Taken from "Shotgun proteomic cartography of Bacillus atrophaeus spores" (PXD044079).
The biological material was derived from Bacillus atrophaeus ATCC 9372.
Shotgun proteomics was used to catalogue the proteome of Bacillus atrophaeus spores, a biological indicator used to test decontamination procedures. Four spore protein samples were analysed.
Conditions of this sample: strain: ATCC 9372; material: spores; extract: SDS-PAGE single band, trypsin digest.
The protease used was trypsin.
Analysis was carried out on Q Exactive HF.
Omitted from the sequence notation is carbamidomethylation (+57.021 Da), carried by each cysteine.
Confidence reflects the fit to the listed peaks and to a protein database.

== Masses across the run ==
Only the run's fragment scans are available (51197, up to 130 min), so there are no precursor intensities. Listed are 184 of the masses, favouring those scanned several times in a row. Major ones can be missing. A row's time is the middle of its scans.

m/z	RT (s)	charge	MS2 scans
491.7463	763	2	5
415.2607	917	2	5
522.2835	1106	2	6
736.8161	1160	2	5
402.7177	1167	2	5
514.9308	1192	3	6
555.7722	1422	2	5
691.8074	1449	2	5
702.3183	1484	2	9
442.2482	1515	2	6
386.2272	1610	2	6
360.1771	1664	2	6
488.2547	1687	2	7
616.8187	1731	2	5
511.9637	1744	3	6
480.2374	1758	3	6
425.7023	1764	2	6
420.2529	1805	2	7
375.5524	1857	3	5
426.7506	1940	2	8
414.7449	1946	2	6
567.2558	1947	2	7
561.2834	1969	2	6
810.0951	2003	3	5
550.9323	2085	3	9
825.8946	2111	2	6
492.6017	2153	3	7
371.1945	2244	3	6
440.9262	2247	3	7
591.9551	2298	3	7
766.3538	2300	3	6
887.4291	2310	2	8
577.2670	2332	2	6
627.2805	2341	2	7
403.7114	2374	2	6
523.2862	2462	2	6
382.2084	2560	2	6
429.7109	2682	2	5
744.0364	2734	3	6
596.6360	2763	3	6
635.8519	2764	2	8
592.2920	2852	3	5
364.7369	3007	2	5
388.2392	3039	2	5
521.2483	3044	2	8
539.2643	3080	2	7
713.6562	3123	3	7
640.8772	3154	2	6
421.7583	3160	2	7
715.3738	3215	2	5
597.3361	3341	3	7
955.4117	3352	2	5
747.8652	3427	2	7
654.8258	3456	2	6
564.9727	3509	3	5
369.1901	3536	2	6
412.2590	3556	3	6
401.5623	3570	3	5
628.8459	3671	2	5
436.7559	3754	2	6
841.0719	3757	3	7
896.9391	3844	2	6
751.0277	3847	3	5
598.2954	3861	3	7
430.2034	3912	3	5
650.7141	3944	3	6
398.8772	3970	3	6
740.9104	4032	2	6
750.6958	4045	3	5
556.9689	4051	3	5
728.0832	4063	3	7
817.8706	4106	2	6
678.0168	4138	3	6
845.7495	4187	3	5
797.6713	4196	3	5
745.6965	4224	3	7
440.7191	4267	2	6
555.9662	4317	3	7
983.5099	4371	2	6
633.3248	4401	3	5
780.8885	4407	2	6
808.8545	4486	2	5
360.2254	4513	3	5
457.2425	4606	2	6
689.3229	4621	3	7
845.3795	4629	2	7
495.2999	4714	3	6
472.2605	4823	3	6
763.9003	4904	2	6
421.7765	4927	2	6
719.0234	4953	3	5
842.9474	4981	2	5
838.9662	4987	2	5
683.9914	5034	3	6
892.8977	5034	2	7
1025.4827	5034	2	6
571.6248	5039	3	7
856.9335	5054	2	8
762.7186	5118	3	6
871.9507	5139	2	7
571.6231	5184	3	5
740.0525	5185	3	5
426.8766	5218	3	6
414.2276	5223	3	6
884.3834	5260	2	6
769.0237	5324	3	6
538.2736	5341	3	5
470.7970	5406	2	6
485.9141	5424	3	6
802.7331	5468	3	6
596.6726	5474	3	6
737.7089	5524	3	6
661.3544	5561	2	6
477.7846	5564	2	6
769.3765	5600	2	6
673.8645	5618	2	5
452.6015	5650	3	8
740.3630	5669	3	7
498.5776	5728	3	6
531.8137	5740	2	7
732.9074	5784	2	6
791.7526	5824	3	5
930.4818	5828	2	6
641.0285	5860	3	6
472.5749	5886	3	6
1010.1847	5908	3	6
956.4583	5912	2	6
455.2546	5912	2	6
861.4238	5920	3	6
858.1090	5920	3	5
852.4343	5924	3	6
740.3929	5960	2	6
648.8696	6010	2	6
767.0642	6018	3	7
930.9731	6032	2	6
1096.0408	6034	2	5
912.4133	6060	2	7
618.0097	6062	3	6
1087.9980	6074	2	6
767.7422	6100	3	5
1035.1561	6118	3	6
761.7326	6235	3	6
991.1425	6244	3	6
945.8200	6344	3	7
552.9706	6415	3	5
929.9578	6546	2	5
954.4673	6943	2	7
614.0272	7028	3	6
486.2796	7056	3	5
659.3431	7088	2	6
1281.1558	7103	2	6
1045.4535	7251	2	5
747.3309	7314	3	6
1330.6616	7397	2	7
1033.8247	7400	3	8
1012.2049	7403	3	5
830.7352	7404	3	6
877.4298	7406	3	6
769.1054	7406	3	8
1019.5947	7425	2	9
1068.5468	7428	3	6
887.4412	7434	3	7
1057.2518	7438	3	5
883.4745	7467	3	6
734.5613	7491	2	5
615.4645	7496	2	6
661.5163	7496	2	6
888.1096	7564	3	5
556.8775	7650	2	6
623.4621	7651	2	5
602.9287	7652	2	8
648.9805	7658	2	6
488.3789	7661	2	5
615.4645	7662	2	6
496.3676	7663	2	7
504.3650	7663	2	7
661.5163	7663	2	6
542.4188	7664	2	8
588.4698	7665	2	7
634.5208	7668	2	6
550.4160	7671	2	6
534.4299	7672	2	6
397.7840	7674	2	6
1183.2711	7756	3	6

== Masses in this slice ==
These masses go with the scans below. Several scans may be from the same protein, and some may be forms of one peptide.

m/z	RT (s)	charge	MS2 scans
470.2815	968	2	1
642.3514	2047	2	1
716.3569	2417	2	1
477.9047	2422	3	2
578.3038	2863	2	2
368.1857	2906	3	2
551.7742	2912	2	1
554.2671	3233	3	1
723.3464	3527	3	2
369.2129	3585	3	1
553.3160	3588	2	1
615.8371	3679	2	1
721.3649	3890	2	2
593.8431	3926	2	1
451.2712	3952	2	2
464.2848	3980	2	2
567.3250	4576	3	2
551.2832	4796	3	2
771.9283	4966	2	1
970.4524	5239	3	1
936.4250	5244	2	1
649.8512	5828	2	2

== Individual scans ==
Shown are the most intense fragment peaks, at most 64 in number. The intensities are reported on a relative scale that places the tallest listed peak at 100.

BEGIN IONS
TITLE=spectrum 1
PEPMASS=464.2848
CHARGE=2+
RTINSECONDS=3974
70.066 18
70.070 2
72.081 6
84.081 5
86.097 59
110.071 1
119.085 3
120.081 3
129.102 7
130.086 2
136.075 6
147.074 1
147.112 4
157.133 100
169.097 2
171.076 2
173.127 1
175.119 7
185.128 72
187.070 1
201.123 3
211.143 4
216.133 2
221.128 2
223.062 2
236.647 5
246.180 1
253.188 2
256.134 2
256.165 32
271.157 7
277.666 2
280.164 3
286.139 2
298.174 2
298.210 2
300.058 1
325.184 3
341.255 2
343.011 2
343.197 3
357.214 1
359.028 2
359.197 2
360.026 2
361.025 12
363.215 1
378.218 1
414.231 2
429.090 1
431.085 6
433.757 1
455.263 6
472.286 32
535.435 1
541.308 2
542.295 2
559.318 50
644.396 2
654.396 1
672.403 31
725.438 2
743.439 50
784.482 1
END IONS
Annotated peaks: 175.119 (y(1) +R), 472.286 (y(4) +PSI), 236.647 (y(4)++), 559.318 (y(5) +S), 280.164 (y(5)++), 672.403 (y(6) +L), 743.439 (y(7) +A), 185.128 (b(2) +AL), 256.165 (b(3) +A), 455.263 (y(4)-NH3), 541.308 (y(5)-H2O), 542.295 (y(5)-NH3), 271.157 (y(5)-H2O++), 654.396 (y(6)-H2O), 363.215 (y(7)-H2O++), 157.133 (a(2)), 173.127 (internal LS-CO), 201.123 (internal LS), 298.174 (internal LSP), 298.210 (internal LAL), 70.066 (imm P), 86.097 (imm L/I)
Match: ALALSPSIR (0.99)

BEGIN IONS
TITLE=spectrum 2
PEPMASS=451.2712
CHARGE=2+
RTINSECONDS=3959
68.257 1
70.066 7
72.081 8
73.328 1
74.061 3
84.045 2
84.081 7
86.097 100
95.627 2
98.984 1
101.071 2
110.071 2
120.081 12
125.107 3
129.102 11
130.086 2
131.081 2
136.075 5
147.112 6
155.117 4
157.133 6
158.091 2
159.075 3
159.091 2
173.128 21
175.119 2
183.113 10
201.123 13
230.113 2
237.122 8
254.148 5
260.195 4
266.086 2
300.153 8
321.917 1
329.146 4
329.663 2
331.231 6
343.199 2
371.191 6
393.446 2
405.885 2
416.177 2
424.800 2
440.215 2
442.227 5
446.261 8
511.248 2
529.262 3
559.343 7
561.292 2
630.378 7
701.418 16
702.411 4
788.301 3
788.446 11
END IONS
Annotated peaks: 147.112 (y(1) +K), 260.195 (y(2) +L), 331.231 (y(3) +A), 446.261 (y(4) +D), 559.343 (y(5) +I), 630.378 (y(6) +A), 701.418 (y(7) +A), 788.446 (y(8) +S), 201.123 (b(2) +LS), 343.199 (b(4) +AA), 129.102 (y(1)-H2O), 130.086 (y(1)-NH3), 183.113 (b(2)-H2O), 254.148 (b(3)-H2O), 173.128 (a(2)), 131.081 (internal SA-CO), 159.075 (internal SA), 230.113 (internal SAA), 300.153 (internal AID), 371.191 (internal AAID), 84.081 (imm K-NH3), 86.097 (imm L/I)
Match: LSAAIDALK (0.99)

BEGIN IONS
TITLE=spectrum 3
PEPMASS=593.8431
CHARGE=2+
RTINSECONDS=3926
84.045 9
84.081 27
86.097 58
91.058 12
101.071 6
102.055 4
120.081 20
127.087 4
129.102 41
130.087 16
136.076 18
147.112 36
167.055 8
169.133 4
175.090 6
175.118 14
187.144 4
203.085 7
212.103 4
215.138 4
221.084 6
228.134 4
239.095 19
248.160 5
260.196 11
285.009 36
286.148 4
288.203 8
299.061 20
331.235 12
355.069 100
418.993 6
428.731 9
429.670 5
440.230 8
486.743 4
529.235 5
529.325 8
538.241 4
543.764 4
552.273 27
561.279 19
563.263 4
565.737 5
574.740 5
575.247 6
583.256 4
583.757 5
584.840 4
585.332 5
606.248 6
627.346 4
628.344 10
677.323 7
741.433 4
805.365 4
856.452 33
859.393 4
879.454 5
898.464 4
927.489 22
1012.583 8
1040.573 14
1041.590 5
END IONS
Against scan 2, this peptide measures about 285.14 Da heavier. Shared peaks include scan 2's y(1), y(2) and y(3). Shifted by that mass: that scan's b(4) to 628.344 (b(6) here).
Annotated peaks: 147.112 (y(1) +K), 260.196 (y(2) +L), 331.235 (y(3) +A), 529.325 (y(10)++), 286.148 (b(2) +ER), 628.344 (b(6)), 741.433 (b(7) +I), 856.452 (b(8) +D), 428.731 (b(8)++), 927.489 (b(9) +A), 1040.573 (b(10) +L), 129.102 (y(1)-H2O), 130.087 (y(1)-NH3), 102.055 (a(1)), 1012.583 (a(10)), 584.840 (precursor-H2O++), 585.332 (precursor-NH3++), 84.045 (imm E-H2O), 84.081 (imm K-NH3), 86.097 (imm L/I)
Match: ERLSAAIDALK (0.99)

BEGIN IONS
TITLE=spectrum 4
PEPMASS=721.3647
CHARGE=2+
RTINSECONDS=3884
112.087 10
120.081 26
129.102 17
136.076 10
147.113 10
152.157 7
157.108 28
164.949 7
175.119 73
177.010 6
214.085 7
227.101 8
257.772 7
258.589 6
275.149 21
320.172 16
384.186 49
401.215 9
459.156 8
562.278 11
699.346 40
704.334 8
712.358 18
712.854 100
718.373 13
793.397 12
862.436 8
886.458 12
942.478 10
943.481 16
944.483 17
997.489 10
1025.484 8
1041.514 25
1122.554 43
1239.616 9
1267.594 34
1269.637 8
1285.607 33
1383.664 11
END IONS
Annotated peaks: 175.119 (y(1) +R), 401.215 (y(3) +PE), 862.436 (y(7)), 1122.554 (y(9) +PY), 1285.607 (y(10) +Y), 320.172 (b(2) +RY), 793.397 (b(6)), 1041.514 (b(8) +FT), 1267.594 (b(10) +PE), 157.108 (y(1)-H2O), 384.186 (y(3)-NH3), 562.278 (b(4)-H2O), 1239.616 (a(10)), 712.358 (precursor-H2O++), 712.854 (precursor-NH3++), 227.101 (internal PE), 112.087 (imm R-NH3), 120.081 (imm F), 136.076 (imm Y)
Match: RYPYVNFTPER (0.99)

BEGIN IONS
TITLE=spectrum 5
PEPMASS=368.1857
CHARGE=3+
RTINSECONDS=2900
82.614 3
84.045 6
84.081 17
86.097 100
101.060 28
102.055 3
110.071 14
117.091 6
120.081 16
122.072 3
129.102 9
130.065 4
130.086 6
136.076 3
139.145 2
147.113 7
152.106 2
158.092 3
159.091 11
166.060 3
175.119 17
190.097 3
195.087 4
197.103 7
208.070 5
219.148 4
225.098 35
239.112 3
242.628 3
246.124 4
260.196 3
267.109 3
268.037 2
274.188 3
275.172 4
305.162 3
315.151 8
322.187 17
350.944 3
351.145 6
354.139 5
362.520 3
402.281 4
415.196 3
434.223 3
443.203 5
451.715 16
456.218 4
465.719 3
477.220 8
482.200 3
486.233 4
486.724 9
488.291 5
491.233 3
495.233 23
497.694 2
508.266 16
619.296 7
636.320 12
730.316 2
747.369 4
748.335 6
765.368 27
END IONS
Annotated peaks: 175.119 (y(1) +R), 322.187 (y(2) +F), 508.266 (y(3) +W), 636.320 (y(4) +Q), 765.368 (y(5) +E), 451.715 (y(6)++ +H), 495.233 (y(7)++ +S), 158.092 (y(1)-NH3), 305.162 (y(2)-NH3), 246.124 (y(3)-NH3++), 619.296 (y(4)-NH3), 748.335 (y(5)-NH3), 443.203 (y(6)-NH3++), 486.724 (y(7)-NH3++), 197.103 (internal SH-CO), 225.098 (internal SH), 239.112 (internal HE-CO), 267.109 (internal HE), 354.139 (internal SHE), 482.200 (internal SHEQ), 84.045 (imm E-H2O), 86.097 (imm L/I), 102.055 (imm E), 110.071 (imm H), 120.081 (imm F), 159.091 (imm W)
Match: LSHEQWFR (0.99)

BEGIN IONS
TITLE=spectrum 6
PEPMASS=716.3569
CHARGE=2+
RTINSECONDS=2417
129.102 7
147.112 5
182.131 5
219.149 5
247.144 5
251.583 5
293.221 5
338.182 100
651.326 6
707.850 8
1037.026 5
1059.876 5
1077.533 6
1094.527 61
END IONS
Annotated peaks: 338.182 (y(2) +YR), 247.144 (b(2) +VF), 1094.527 (b(9)), 219.149 (a(2)), 707.850 (precursor-NH3++)
Match: VFFGERDKDYR (0.60)

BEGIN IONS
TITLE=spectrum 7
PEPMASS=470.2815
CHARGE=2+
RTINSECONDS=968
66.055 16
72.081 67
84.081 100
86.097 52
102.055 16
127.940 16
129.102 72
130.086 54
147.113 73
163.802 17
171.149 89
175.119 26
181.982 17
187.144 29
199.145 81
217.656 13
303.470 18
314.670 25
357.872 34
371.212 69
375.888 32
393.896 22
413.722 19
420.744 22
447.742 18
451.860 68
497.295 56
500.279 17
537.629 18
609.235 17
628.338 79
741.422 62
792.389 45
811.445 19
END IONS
Annotated peaks: 175.119 (y(1) +R), 497.295 (y(4) +GHK), 628.338 (y(5) +M), 314.670 (y(5)++), 741.422 (y(6) +I), 371.212 (y(6)++), 420.744 (y(7)++ +V), 199.145 (b(2) +VV), 171.149 (a(2)), 72.081 (imm V), 84.081 (imm K-NH3), 86.097 (imm L/I)
Match: VVIMGHKR (0.99)

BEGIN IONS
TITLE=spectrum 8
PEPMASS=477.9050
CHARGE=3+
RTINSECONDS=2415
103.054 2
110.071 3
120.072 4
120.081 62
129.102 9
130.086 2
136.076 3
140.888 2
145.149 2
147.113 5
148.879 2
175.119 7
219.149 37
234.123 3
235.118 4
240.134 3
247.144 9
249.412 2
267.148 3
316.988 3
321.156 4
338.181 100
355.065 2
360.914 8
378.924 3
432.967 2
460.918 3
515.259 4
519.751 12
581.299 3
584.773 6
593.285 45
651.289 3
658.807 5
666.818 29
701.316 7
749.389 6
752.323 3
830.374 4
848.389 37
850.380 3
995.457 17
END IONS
Annotated peaks: 175.119 (y(1) +R), 338.181 (y(2) +Y), 581.299 (y(4) +KD), 519.751 (y(8)++), 593.285 (y(9)++ +F), 666.818 (y(10)++ +F), 247.144 (b(2) +VF), 321.156 (y(2)-NH3), 584.773 (y(9)-NH3++), 219.149 (a(2)), 515.259 (internal RDKD), 120.081 (imm F), 136.076 (imm Y)
Match: VFFGERDKDYR (0.99)

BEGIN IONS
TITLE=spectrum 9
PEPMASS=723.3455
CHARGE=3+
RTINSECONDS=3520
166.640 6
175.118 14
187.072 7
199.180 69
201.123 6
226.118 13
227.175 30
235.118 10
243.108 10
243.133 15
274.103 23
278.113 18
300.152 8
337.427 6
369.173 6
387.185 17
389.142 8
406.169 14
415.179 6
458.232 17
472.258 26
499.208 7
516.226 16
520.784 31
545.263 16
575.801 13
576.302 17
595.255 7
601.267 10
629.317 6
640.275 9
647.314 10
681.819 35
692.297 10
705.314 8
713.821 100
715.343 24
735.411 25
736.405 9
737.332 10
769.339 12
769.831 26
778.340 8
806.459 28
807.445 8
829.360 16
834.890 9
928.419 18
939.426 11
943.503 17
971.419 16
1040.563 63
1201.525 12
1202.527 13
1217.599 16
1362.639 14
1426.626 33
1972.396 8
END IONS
Annotated peaks: 175.118 (y(1) +R), 458.232 (y(4) +PGE), 545.263 (y(5) +S), 692.297 (y(6) +M(ox)), 829.360 (y(7) +H), 415.179 (y(7)++), 928.419 (y(8) +V), 1201.525 (y(11) +TGD), 601.267 (y(11)++), 1426.626 (y(13) +PQ), 713.821 (y(13)++), 778.340 (y(14)++ +E), 834.890 (y(15)++ +L), 971.419 (y(18)++ +SGE), 227.175 (b(2) +IL), 1362.639 (y(13)-CH4SO), 681.819 (y(13)-CH4SO++), 705.314 (y(13)-NH3++), 769.339 (y(14)-H2O++), 769.831 (y(14)-NH3++), 939.426 (y(18)-CH4SO++), 199.180 (a(2)), 187.072 (internal GE), 201.123 (internal LS), 226.118 (internal PQ), 243.133 (internal EL), 274.103 (internal SGE), 300.152 (internal GEL), 387.185 (internal LSGE), 1202.527 (y(11) isotope)
Match: ILSGELEPQTGDVHM(ox)SPGER (0.99)
Probably co-isolated: YNQPHAGGLFSVR/2 at m/z 723.37, with 278.113 (b(2)), 406.169 (b(3)), 735.411 (y(7)), 943.503 (y(9)), 1040.563 (y(10))

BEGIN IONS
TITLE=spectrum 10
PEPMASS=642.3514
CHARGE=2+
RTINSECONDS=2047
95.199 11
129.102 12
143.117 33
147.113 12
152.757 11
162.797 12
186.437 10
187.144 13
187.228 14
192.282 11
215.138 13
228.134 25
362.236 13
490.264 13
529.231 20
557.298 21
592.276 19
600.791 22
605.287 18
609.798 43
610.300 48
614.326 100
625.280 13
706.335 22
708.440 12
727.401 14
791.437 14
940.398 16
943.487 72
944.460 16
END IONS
Annotated peaks: 147.113 (y(1) +K), 362.236 (y(3) +SK), 727.401 (y(6) +DLH), 943.487 (y(8) +SE), 228.134 (b(3) +GLG), 557.298 (b(6) +ISE), 129.102 (y(1)-H2O), 143.117 (a(2))
Match: GLGISEDLHSKK (0.90)
Probably co-isolated: ITESM(ox)TDDSIR/2 at m/z 642.29, with 215.138 (b(2)), 490.264 (y(4)), 605.287 (y(5)), 706.335 (y(6)), 940.398 (y(8))

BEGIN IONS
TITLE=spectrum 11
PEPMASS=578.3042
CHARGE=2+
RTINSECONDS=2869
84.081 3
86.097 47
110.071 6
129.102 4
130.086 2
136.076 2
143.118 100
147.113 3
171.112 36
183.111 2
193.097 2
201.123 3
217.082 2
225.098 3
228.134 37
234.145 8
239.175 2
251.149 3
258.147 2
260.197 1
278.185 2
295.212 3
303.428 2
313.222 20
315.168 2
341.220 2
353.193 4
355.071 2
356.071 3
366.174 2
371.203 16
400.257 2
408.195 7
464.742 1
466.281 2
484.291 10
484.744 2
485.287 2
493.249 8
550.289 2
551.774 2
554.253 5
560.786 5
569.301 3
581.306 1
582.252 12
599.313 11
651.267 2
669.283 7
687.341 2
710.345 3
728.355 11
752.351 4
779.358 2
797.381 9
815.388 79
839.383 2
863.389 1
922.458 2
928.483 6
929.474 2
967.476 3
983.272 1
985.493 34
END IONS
Against scan 10, this peptide measures about 128.09 Da lighter. Shared peaks include scan 10's b(3) and y(1). Moved by the same mass: scan 10's y(3) to 234.145 (y(2) here), y(6) to 599.313 (y(5) here), y(8) to 815.388 (y(7) here).
Annotated peaks: 147.113 (y(1) +K), 234.145 (y(2) +S), 371.203 (y(3) +H), 484.291 (y(4) +L), 599.313 (y(5) +D), 728.355 (y(6) +E), 815.388 (y(7) +S), 408.195 (y(7)++), 928.483 (y(8) +I), 464.742 (y(8)++), 985.493 (y(9) +G), 493.249 (y(9)++), 171.112 (b(2) +GL), 228.134 (b(3) +G), 341.220 (b(4) +I), 922.458 (b(9)), 129.102 (y(1)-H2O), 130.086 (y(1)-NH3), 353.193 (y(3)-H2O), 466.281 (y(4)-H2O), 581.306 (y(5)-H2O), 710.345 (y(6)-H2O), 797.381 (y(7)-H2O), 967.476 (y(9)-H2O), 484.744 (y(9)-NH3++), 143.118 (a(2)), 313.222 (a(4)), 569.301 (precursor-H2O++), 183.111 (internal IS-H2O), 201.123 (internal IS), 217.082 (internal SE), 225.098 (internal HS), 251.149 (internal LH), 258.147 (internal GIS), 366.174 (internal DLH), 84.081 (imm K-NH3), 86.097 (imm L/I), 110.071 (imm H)
Match: GLGISEDLHSK (0.99)

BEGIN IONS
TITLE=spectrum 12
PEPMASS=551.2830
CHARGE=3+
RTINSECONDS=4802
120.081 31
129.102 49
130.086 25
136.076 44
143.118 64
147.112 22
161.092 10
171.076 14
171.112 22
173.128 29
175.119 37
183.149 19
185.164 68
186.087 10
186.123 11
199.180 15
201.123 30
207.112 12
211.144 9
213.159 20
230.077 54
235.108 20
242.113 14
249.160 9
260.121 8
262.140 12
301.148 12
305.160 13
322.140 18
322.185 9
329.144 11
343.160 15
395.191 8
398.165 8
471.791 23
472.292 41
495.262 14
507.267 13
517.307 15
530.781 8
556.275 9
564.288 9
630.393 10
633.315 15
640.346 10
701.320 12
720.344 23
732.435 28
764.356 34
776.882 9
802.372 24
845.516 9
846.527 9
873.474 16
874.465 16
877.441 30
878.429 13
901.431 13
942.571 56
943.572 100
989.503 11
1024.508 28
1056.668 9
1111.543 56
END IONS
Annotated peaks: 147.112 (y(1) +K), 262.140 (y(2) +D), 633.315 (y(5) +NKE), 764.356 (y(6) +M), 877.441 (y(7) +I), 1024.508 (y(8) +F), 1111.543 (y(9) +S), 556.275 (y(9)++), 720.344 (y(12)++ +DNV), 776.882 (y(13)++ +L), 213.159 (b(2) +VL), 129.102 (y(1)-H2O), 130.086 (y(1)-NH3), 185.164 (a(2)), 301.148 (internal NVS), 329.144 (internal DNV), 343.160 (internal LDN), 120.081 (imm F)
Match: VLDNVSFIMNKEDK (0.99)

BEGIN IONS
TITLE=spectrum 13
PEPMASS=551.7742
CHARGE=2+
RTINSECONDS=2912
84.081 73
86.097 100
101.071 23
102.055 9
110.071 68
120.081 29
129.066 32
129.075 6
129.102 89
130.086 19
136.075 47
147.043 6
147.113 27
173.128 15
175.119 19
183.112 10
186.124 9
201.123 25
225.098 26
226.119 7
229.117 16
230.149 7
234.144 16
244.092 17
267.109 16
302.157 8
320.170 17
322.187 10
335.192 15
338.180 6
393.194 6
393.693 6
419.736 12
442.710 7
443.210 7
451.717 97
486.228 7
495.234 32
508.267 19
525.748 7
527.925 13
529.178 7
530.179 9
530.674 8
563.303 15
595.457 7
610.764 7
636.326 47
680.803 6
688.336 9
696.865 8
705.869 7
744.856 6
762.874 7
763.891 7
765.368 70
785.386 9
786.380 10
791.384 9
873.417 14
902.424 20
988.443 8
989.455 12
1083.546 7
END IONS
The same neutral mass as scan 5, at another charge and at about the same time. Shared peaks include that scan's y(1), y(2), y(3), y(4), y(5), y(6)++ and y(7)++.
Annotated peaks: 175.119 (y(1) +R), 322.187 (y(2) +F), 508.267 (y(3) +W), 636.326 (y(4) +Q), 765.368 (y(5) +E), 902.424 (y(6) +H), 451.717 (y(6)++), 989.455 (y(7) +S), 495.234 (y(7)++), 201.123 (b(2) +LS), 338.180 (b(3) +H), 442.710 (y(6)-H2O++), 486.228 (y(7)-H2O++), 183.112 (b(2)-H2O), 320.170 (b(3)-H2O), 173.128 (a(2)), 225.098 (internal SH), 267.109 (internal HE), 86.097 (imm L/I), 101.071 (imm Q), 102.055 (imm E), 110.071 (imm H), 120.081 (imm F), 443.210 (y(6)-H2O++ isotope)
Match: LSHEQWFR (0.99)

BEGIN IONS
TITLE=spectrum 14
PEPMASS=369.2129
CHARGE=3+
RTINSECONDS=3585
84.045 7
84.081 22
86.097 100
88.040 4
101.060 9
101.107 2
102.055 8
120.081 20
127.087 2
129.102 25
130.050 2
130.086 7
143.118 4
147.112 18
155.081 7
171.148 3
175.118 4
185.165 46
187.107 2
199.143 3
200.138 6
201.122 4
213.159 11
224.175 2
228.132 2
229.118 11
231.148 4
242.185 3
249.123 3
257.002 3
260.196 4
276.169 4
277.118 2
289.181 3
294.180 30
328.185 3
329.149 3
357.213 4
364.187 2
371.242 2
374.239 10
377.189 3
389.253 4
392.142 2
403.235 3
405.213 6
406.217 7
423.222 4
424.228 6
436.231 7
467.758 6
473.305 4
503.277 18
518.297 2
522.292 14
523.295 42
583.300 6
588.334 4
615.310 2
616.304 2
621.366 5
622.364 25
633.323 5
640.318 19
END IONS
Annotated peaks: 147.112 (y(1) +K), 260.196 (y(2) +I), 374.239 (y(3) +N), 473.305 (y(4) +V), 588.334 (y(5) +D), 242.185 (b(2) +KL), 389.253 (b(3) +F), 518.297 (b(4) +E), 633.323 (b(5) +D), 129.102 (y(1)-H2O), 130.086 (y(1)-NH3), 357.213 (y(3)-NH3), 224.175 (b(2)-H2O), 371.242 (b(3)-H2O), 615.310 (b(5)-H2O), 101.107 (a(1)), 392.142 (internal FED), 84.045 (imm E-H2O), 84.081 (imm K-NH3), 86.097 (imm L/I), 88.040 (imm D), 102.055 (imm E), 120.081 (imm F)
Match: KLFEDVNIK (0.99)

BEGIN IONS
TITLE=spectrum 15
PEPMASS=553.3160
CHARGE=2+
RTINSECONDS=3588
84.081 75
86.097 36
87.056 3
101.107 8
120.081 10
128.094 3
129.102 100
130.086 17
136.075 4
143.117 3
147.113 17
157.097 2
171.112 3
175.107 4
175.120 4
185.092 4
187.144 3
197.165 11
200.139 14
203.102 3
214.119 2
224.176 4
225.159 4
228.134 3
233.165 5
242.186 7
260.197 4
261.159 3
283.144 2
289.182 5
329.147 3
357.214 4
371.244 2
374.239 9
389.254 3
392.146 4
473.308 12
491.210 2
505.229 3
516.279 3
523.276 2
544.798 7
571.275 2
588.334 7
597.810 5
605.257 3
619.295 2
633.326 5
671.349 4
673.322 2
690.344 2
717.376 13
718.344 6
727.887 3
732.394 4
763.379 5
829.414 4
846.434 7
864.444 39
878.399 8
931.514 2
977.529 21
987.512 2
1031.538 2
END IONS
The same neutral mass as scan 14, at another charge and at about the same time. Recurring here: that scan's b(2), b(3), b(5), y(1), y(2), y(3), y(4) and y(5).
Annotated peaks: 147.113 (y(1) +K), 260.197 (y(2) +I), 374.239 (y(3) +N), 473.308 (y(4) +V), 588.334 (y(5) +D), 717.376 (y(6) +E), 864.444 (y(7) +F), 977.529 (y(8) +L), 242.186 (b(2) +KL), 389.254 (b(3) +F), 633.326 (b(5) +ED), 732.394 (b(6) +V), 846.434 (b(7) +N), 129.102 (y(1)-H2O), 130.086 (y(1)-NH3), 357.214 (y(3)-NH3), 224.176 (b(2)-H2O), 225.159 (b(2)-NH3), 371.244 (b(3)-H2O), 829.414 (b(7)-NH3), 101.107 (a(1)), 544.798 (precursor-NH3++), 200.139 (internal NI-CO), 214.119 (internal VN), 228.134 (internal NI), 233.165 (internal LF-CO), 261.159 (internal LF), 329.147 (internal DVN), 392.146 (internal FED), 491.210 (internal FEDV), 505.229 (internal LFED), 84.081 (imm K-NH3), 86.097 (imm L/I), 87.056 (imm N), 120.081 (imm F)
Match: KLFEDVNIK (0.99)

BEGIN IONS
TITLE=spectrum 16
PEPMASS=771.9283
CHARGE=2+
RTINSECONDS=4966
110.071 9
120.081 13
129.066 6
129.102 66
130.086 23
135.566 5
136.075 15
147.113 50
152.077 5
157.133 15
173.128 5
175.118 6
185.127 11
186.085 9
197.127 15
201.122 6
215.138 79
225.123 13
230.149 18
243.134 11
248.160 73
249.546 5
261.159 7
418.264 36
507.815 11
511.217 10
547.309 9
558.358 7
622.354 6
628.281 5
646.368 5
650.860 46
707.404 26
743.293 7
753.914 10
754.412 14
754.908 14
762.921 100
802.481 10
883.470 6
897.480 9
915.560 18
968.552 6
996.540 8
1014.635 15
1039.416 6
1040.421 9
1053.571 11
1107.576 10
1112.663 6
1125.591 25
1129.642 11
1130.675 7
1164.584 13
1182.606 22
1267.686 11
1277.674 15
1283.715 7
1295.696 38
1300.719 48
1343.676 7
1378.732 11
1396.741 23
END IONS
Annotated peaks: 147.113 (y(1) +K), 248.160 (y(2) +T), 418.264 (y(4) +GL), 547.309 (y(5) +E), 646.368 (y(6) +V), 802.481 (y(7) +R), 915.560 (y(8) +L), 1014.635 (y(9) +V), 507.815 (y(9)++), 1129.642 (y(10) +D), 622.354 (y(11)++ +N), 1300.719 (y(12) +G), 650.860 (y(12)++), 707.404 (y(13)++ +I), 243.134 (b(2) +EI), 897.480 (b(8)), 996.540 (b(9) +V), 1125.591 (b(10) +E), 1182.606 (b(11) +G), 1295.696 (b(12) +L), 1396.741 (b(13) +T), 129.102 (y(1)-H2O), 130.086 (y(1)-NH3), 230.149 (y(2)-H2O), 225.123 (b(2)-H2O), 511.217 (b(5)-H2O), 1107.576 (b(10)-H2O), 1164.584 (b(11)-H2O), 1277.674 (b(12)-H2O), 1378.732 (b(13)-H2O), 215.138 (a(2)), 968.552 (a(9)), 762.921 (precursor-H2O++)
Match: EIGNDVLRVEGLTK (0.99)

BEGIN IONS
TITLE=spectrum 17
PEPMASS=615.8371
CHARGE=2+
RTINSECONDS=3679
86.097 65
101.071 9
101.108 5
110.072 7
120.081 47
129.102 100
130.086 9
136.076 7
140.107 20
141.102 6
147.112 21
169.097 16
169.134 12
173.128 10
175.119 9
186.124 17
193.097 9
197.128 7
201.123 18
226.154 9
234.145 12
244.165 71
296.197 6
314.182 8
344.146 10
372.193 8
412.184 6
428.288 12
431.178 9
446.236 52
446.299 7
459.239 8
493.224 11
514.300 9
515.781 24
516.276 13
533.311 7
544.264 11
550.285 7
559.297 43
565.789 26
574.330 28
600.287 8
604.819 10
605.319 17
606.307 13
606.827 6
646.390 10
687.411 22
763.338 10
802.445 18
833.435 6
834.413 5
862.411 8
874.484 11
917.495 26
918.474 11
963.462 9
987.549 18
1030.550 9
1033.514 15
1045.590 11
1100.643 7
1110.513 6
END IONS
Annotated peaks: 175.119 (y(1) +R), 446.236 (y(4) +PSS), 574.330 (y(5) +K), 687.411 (y(6) +I), 802.445 (y(7) +D), 459.239 (y(8)++ +D), 1030.550 (y(9) +L), 515.781 (y(9)++), 559.297 (y(10)++ +S), 201.123 (b(2) +IS), 544.264 (b(5) +LDD), 550.285 (y(10)-H2O++), 296.197 (b(3)-H2O), 173.128 (a(2)), 606.827 (precursor-H2O++), 344.146 (internal LDD), 431.178 (internal SLDD), 86.097 (imm L/I), 101.108 (imm K)
Match: ISLDDIKPSSR (0.99)
Probably co-isolated: VPAENLLGDSSK/2 at m/z 615.32, with 147.112 (y(1)), 197.128 (b(2)), 234.145 (y(2)), 493.224 (y(5)), 606.307 (y(6)), 833.435 (y(8)), 1033.514 (y(10))

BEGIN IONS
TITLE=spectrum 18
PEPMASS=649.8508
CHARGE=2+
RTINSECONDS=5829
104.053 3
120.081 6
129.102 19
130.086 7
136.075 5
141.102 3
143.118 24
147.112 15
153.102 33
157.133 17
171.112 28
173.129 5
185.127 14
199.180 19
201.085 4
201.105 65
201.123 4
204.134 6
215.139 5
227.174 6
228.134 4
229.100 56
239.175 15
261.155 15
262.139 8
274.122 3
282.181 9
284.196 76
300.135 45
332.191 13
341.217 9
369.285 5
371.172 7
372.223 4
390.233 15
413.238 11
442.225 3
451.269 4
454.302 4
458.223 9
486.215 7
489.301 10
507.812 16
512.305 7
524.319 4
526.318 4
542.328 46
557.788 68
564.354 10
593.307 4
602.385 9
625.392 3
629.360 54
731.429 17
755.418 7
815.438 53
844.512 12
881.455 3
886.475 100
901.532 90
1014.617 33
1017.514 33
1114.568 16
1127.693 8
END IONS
Annotated peaks: 147.112 (y(1) +K), 204.134 (y(2) +G), 261.155 (y(3) +G), 332.191 (y(4) +A), 542.328 (y(6) +PL), 629.360 (y(7) +S), 815.438 (y(8) +W), 886.475 (y(9) +A), 1017.514 (y(10) +M), 1114.568 (y(11) +P), 557.788 (y(11)++), 593.307 (y(12)++ +A), 185.127 (b(2) +IA), 282.181 (b(3) +P), 129.102 (y(1)-H2O), 130.086 (y(1)-NH3), 157.133 (a(2)), 300.135 (internal APM), 371.172 (internal WSP), 486.215 (internal PMAW), 104.053 (imm M)
Match: IAPMAWSPLAGGK (0.99)
Probably co-isolated: GLLIGIELVKDK/2 at m/z 649.41, with 171.112 (b(2)), 262.139 (y(2)), 284.196 (b(3)), 390.233 (y(3)), 454.302 (b(5)), 489.301 (y(4)), 602.385 (y(5)), 731.429 (y(6)), 844.512 (y(7)), 901.532 (y(8)), 1014.617 (y(9)), 1127.693 (y(10))

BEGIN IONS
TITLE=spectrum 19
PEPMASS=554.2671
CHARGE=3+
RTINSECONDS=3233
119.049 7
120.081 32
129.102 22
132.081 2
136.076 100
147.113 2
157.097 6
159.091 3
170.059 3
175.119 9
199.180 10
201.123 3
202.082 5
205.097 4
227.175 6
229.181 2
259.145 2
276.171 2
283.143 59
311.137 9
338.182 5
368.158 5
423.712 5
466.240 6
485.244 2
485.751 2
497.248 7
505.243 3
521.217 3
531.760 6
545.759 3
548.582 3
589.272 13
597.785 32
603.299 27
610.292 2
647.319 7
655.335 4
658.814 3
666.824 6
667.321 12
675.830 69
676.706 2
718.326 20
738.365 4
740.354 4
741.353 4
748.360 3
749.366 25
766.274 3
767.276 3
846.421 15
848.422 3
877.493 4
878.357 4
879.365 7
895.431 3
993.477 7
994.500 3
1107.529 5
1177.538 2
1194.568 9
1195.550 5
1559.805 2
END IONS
Annotated peaks: 175.119 (y(1) +R), 338.182 (y(2) +Y), 466.240 (y(3) +Q), 603.299 (y(4) +H), 718.326 (y(5) +D), 846.421 (y(6) +K), 423.712 (y(6)++), 497.248 (y(7)++ +F), 1107.529 (y(8) +N), 1194.568 (y(9) +S), 597.785 (y(9)++), 647.319 (y(10)++ +V), 675.830 (y(11)++ +G), 749.366 (y(12)++ +F), 311.137 (b(2) +YF), 368.158 (b(3) +G), 1195.550 (b(10)), 545.759 (y(8)-NH3++), 666.824 (y(11)-H2O++), 667.321 (y(11)-NH3++), 740.354 (y(12)-H2O++), 1177.538 (b(10)-H2O), 589.272 (b(10)-H2O++), 283.143 (a(2)), 129.102 (internal GV-CO), 157.097 (internal GV), 202.082 (internal SN), 205.097 (internal FG), 276.171 (internal FK), 505.243 (internal NFKD), 120.081 (imm F), 136.076 (imm Y)
Match: YFGVSNFKDHQYR (0.99)

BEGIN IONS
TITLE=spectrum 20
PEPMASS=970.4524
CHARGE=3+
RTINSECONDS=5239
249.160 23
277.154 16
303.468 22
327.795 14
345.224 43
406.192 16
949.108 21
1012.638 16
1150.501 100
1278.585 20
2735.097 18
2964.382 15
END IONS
Annotated peaks: 345.224 (y(3) +GIR), 1150.501 (y(10)), 1278.585 (y(11) +K), 277.154 (b(2) +LY), 406.192 (b(3) +E), 249.160 (a(2))
Match: LYEVM(ox)QEKDAIYMKPDFSDEDGIR as its M+1 isotope (0.35); alternatively LYEVMQEKDAIYM(ox)KPDFSDEDGIR as its M+1 isotope (0.25)
These differ only in where the modification sits.

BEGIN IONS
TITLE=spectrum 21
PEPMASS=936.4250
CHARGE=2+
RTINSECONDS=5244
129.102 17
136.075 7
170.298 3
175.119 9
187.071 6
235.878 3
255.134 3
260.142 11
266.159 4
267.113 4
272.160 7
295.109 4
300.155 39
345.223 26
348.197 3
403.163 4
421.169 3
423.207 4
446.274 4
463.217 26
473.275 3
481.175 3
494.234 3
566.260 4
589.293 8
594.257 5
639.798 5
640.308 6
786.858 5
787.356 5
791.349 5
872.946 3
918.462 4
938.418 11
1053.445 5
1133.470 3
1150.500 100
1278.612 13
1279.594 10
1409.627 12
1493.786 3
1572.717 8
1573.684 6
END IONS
Annotated peaks: 175.119 (y(1) +R), 345.223 (y(3) +GI), 589.293 (y(5) +ED), 791.349 (y(7) +SD), 938.418 (y(8) +F), 1053.445 (y(9) +D), 1150.500 (y(10) +P), 639.798 (y(11)++ +K), 1409.627 (y(12) +M), 786.858 (y(13)++ +Y), 187.071 (b(2) +DA), 300.155 (b(3) +I), 463.217 (b(4) +Y), 594.257 (b(5) +M), 1133.470 (y(10)-NH3), 272.160 (a(3)), 566.260 (a(5)), 260.142 (internal MK), 267.113 (internal YM-CO), 295.109 (internal YM), 423.207 (internal YMK), 136.075 (imm Y), 787.356 (y(13)++ isotope)
Match: DAIYMKPDFSDEDGIR (0.99)

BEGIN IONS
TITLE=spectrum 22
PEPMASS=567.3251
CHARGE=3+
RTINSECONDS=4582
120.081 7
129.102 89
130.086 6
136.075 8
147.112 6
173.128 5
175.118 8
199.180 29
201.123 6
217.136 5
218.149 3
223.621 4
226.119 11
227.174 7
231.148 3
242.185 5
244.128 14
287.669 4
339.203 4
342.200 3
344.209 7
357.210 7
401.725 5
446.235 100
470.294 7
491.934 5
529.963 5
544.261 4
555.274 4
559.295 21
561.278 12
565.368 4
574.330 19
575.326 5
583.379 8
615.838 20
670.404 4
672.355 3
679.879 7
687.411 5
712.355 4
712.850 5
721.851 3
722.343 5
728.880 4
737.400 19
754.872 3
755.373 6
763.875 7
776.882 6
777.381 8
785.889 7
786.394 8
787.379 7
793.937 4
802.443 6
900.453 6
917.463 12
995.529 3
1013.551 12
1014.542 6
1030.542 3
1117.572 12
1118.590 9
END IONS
Relative to scan 17, this peptide measures about 469.29 Da heavier. Shared peaks include that scan's y(1), y(4), y(5), y(6), y(7), y(9) and y(10)++. Shifted by that mass: that scan's b(2) to 670.404 (b(6) here), b(5) to 1013.551 (b(9) here).
Annotated peaks: 175.118 (y(1) +R), 446.235 (y(4) +PSS), 223.621 (y(4)++), 574.330 (y(5) +K), 287.669 (y(5)++), 687.411 (y(6) +I), 344.209 (y(6)++), 802.443 (y(7) +D), 401.725 (y(7)++), 917.463 (y(8) +D), 1030.542 (y(9) +L), 1117.572 (y(10) +S), 559.295 (y(10)++), 615.838 (y(11)++ +I), 679.879 (y(12)++ +K), 737.400 (y(13)++ +D), 491.934 (y(13)+++), 793.937 (y(14)++ +L), 227.174 (b(2) +LL), 342.200 (b(3) +D), 470.294 (b(4) +K), 583.379 (b(5) +I), 670.404 (b(6) +S), 1013.551 (b(9) +LDD), 900.453 (y(8)-NH3), 728.880 (y(13)-NH3++), 565.368 (b(5)-H2O), 995.529 (b(9)-H2O), 199.180 (a(2)), 173.128 (internal IS-CO), 201.123 (internal IS), 242.185 (internal KI), 244.128 (internal DK), 357.210 (internal LDK)
Match: LLDKISLDDIKPSSR (0.99)

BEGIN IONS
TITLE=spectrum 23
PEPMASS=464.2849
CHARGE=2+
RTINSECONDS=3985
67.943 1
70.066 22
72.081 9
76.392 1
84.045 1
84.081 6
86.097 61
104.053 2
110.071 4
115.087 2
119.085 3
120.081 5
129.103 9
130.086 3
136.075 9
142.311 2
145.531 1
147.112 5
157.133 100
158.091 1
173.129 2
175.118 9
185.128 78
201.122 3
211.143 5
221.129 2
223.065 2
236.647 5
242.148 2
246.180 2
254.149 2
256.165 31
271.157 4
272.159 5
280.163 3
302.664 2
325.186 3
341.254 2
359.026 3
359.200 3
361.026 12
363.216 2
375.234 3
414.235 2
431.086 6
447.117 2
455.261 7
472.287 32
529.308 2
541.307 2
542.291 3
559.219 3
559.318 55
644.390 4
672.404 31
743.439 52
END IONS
The same precursor as scan 1 and at about the same time. The peaks in common include that scan's b(3), y(1), y(4), y(4)++, y(5), y(5)++, y(6) and y(7).
Annotated peaks: 175.118 (y(1) +R), 375.234 (y(3) +SI), 472.287 (y(4) +P), 236.647 (y(4)++), 559.318 (y(5) +S), 280.163 (y(5)++), 672.404 (y(6) +L), 743.439 (y(7) +A), 185.128 (b(2) +AL), 256.165 (b(3) +A), 158.091 (y(1)-NH3), 455.261 (y(4)-NH3), 541.307 (y(5)-H2O), 542.291 (y(5)-NH3), 271.157 (y(5)-H2O++), 363.216 (y(7)-H2O++), 157.133 (a(2)), 173.129 (internal LS-CO), 201.122 (internal LS), 254.149 (internal ALS-H2O), 272.159 (internal ALS), 70.066 (imm P), 86.097 (imm L/I)
Match: ALALSPSIR (0.99)

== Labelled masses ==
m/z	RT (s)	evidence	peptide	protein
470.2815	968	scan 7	VVIMGHKR	ABC efflux transporter ATP-binding protein (A0ABN3Z7D6)
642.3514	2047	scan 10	GLGISEDLHSKK	ABC efflux transporter ATP-binding protein (A0ABN3Z7D6)
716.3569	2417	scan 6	VFFGERDKDYR (uncertain)	Oxidoreductase (A0ABM5M4I1), if the peptide is right
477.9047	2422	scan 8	VFFGERDKDYR	Oxidoreductase (A0ABM5M4I1)
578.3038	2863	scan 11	GLGISEDLHSK	ABC efflux transporter ATP-binding protein (A0ABN3Z7D6)
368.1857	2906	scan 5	LSHEQWFR	Oxidoreductase (A0ABM5M4I1)
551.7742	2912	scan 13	LSHEQWFR	Oxidoreductase (A0ABM5M4I1)
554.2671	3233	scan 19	YFGVSNFKDHQYR	Oxidoreductase (A0ABM5M4I1)
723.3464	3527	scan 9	ILSGELEPQTGDVHM(ox)SPGER	ABC efflux transporter ATP-binding protein (A0ABN3Z7D6)
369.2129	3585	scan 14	KLFEDVNIK	ABC efflux transporter ATP-binding protein (A0ABN3Z7D6)
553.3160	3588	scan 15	KLFEDVNIK	ABC efflux transporter ATP-binding protein (A0ABN3Z7D6)
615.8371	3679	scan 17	ISLDDIKPSSR	ABC efflux transporter ATP-binding protein (A0ABN3Z7D6)
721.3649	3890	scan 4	RYPYVNFTPER	ABC efflux transporter ATP-binding protein (A0ABN3Z7D6)
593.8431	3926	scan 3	ERLSAAIDALK	Oxidoreductase (A0ABM5M4I1)
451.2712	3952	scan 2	LSAAIDALK	Oxidoreductase (A0ABM5M4I1)
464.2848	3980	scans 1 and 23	ALALSPSIR	Oxidoreductase (A0ABM5M4I1)
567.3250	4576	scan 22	LLDKISLDDIKPSSR	ABC efflux transporter ATP-binding protein (A0ABN3Z7D6)
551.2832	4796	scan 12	VLDNVSFIMNKEDK	ABC efflux transporter ATP-binding protein (A0ABN3Z7D6)
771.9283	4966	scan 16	EIGNDVLRVEGLTK	ABC efflux transporter ATP-binding protein (A0ABN3Z7D6)
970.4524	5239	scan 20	LYEVM(ox)QEKDAIYMKPDFSDEDGIR as its M+1 isotope (only a guess)	ABC efflux transporter ATP-binding protein (A0ABN3Z7D6), if the peptide is right
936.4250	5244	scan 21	DAIYMKPDFSDEDGIR	ABC efflux transporter ATP-binding protein (A0ABN3Z7D6)
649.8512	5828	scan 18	IAPMAWSPLAGGK	Oxidoreductase (A0ABM5M4I1)

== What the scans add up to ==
- Scans 1, 2, 3, 5, 8, 13, 18, 19 and 23: 7 peptides of Oxidoreductase (BATR1942_20795, A0ABM5M4I1). These scans cover residues 65-73, 154-166, 204-227, 269-279 and 282-289 of its 300 residues. Scan 6 may belong here too.
- Scans 4, 7, 9, 10, 11, 12, 14, 15, 16, 17, 21 and 22: 11 peptides of ABC efflux transporter ATP-binding protein (BATR1942_04980, A0ABN3Z7D6). These scans cover residues 15-23, 46-65, 84-91, 100-115, 141-152, 288-327 and 334-347 of its 539 residues. Scan 20 may belong here too.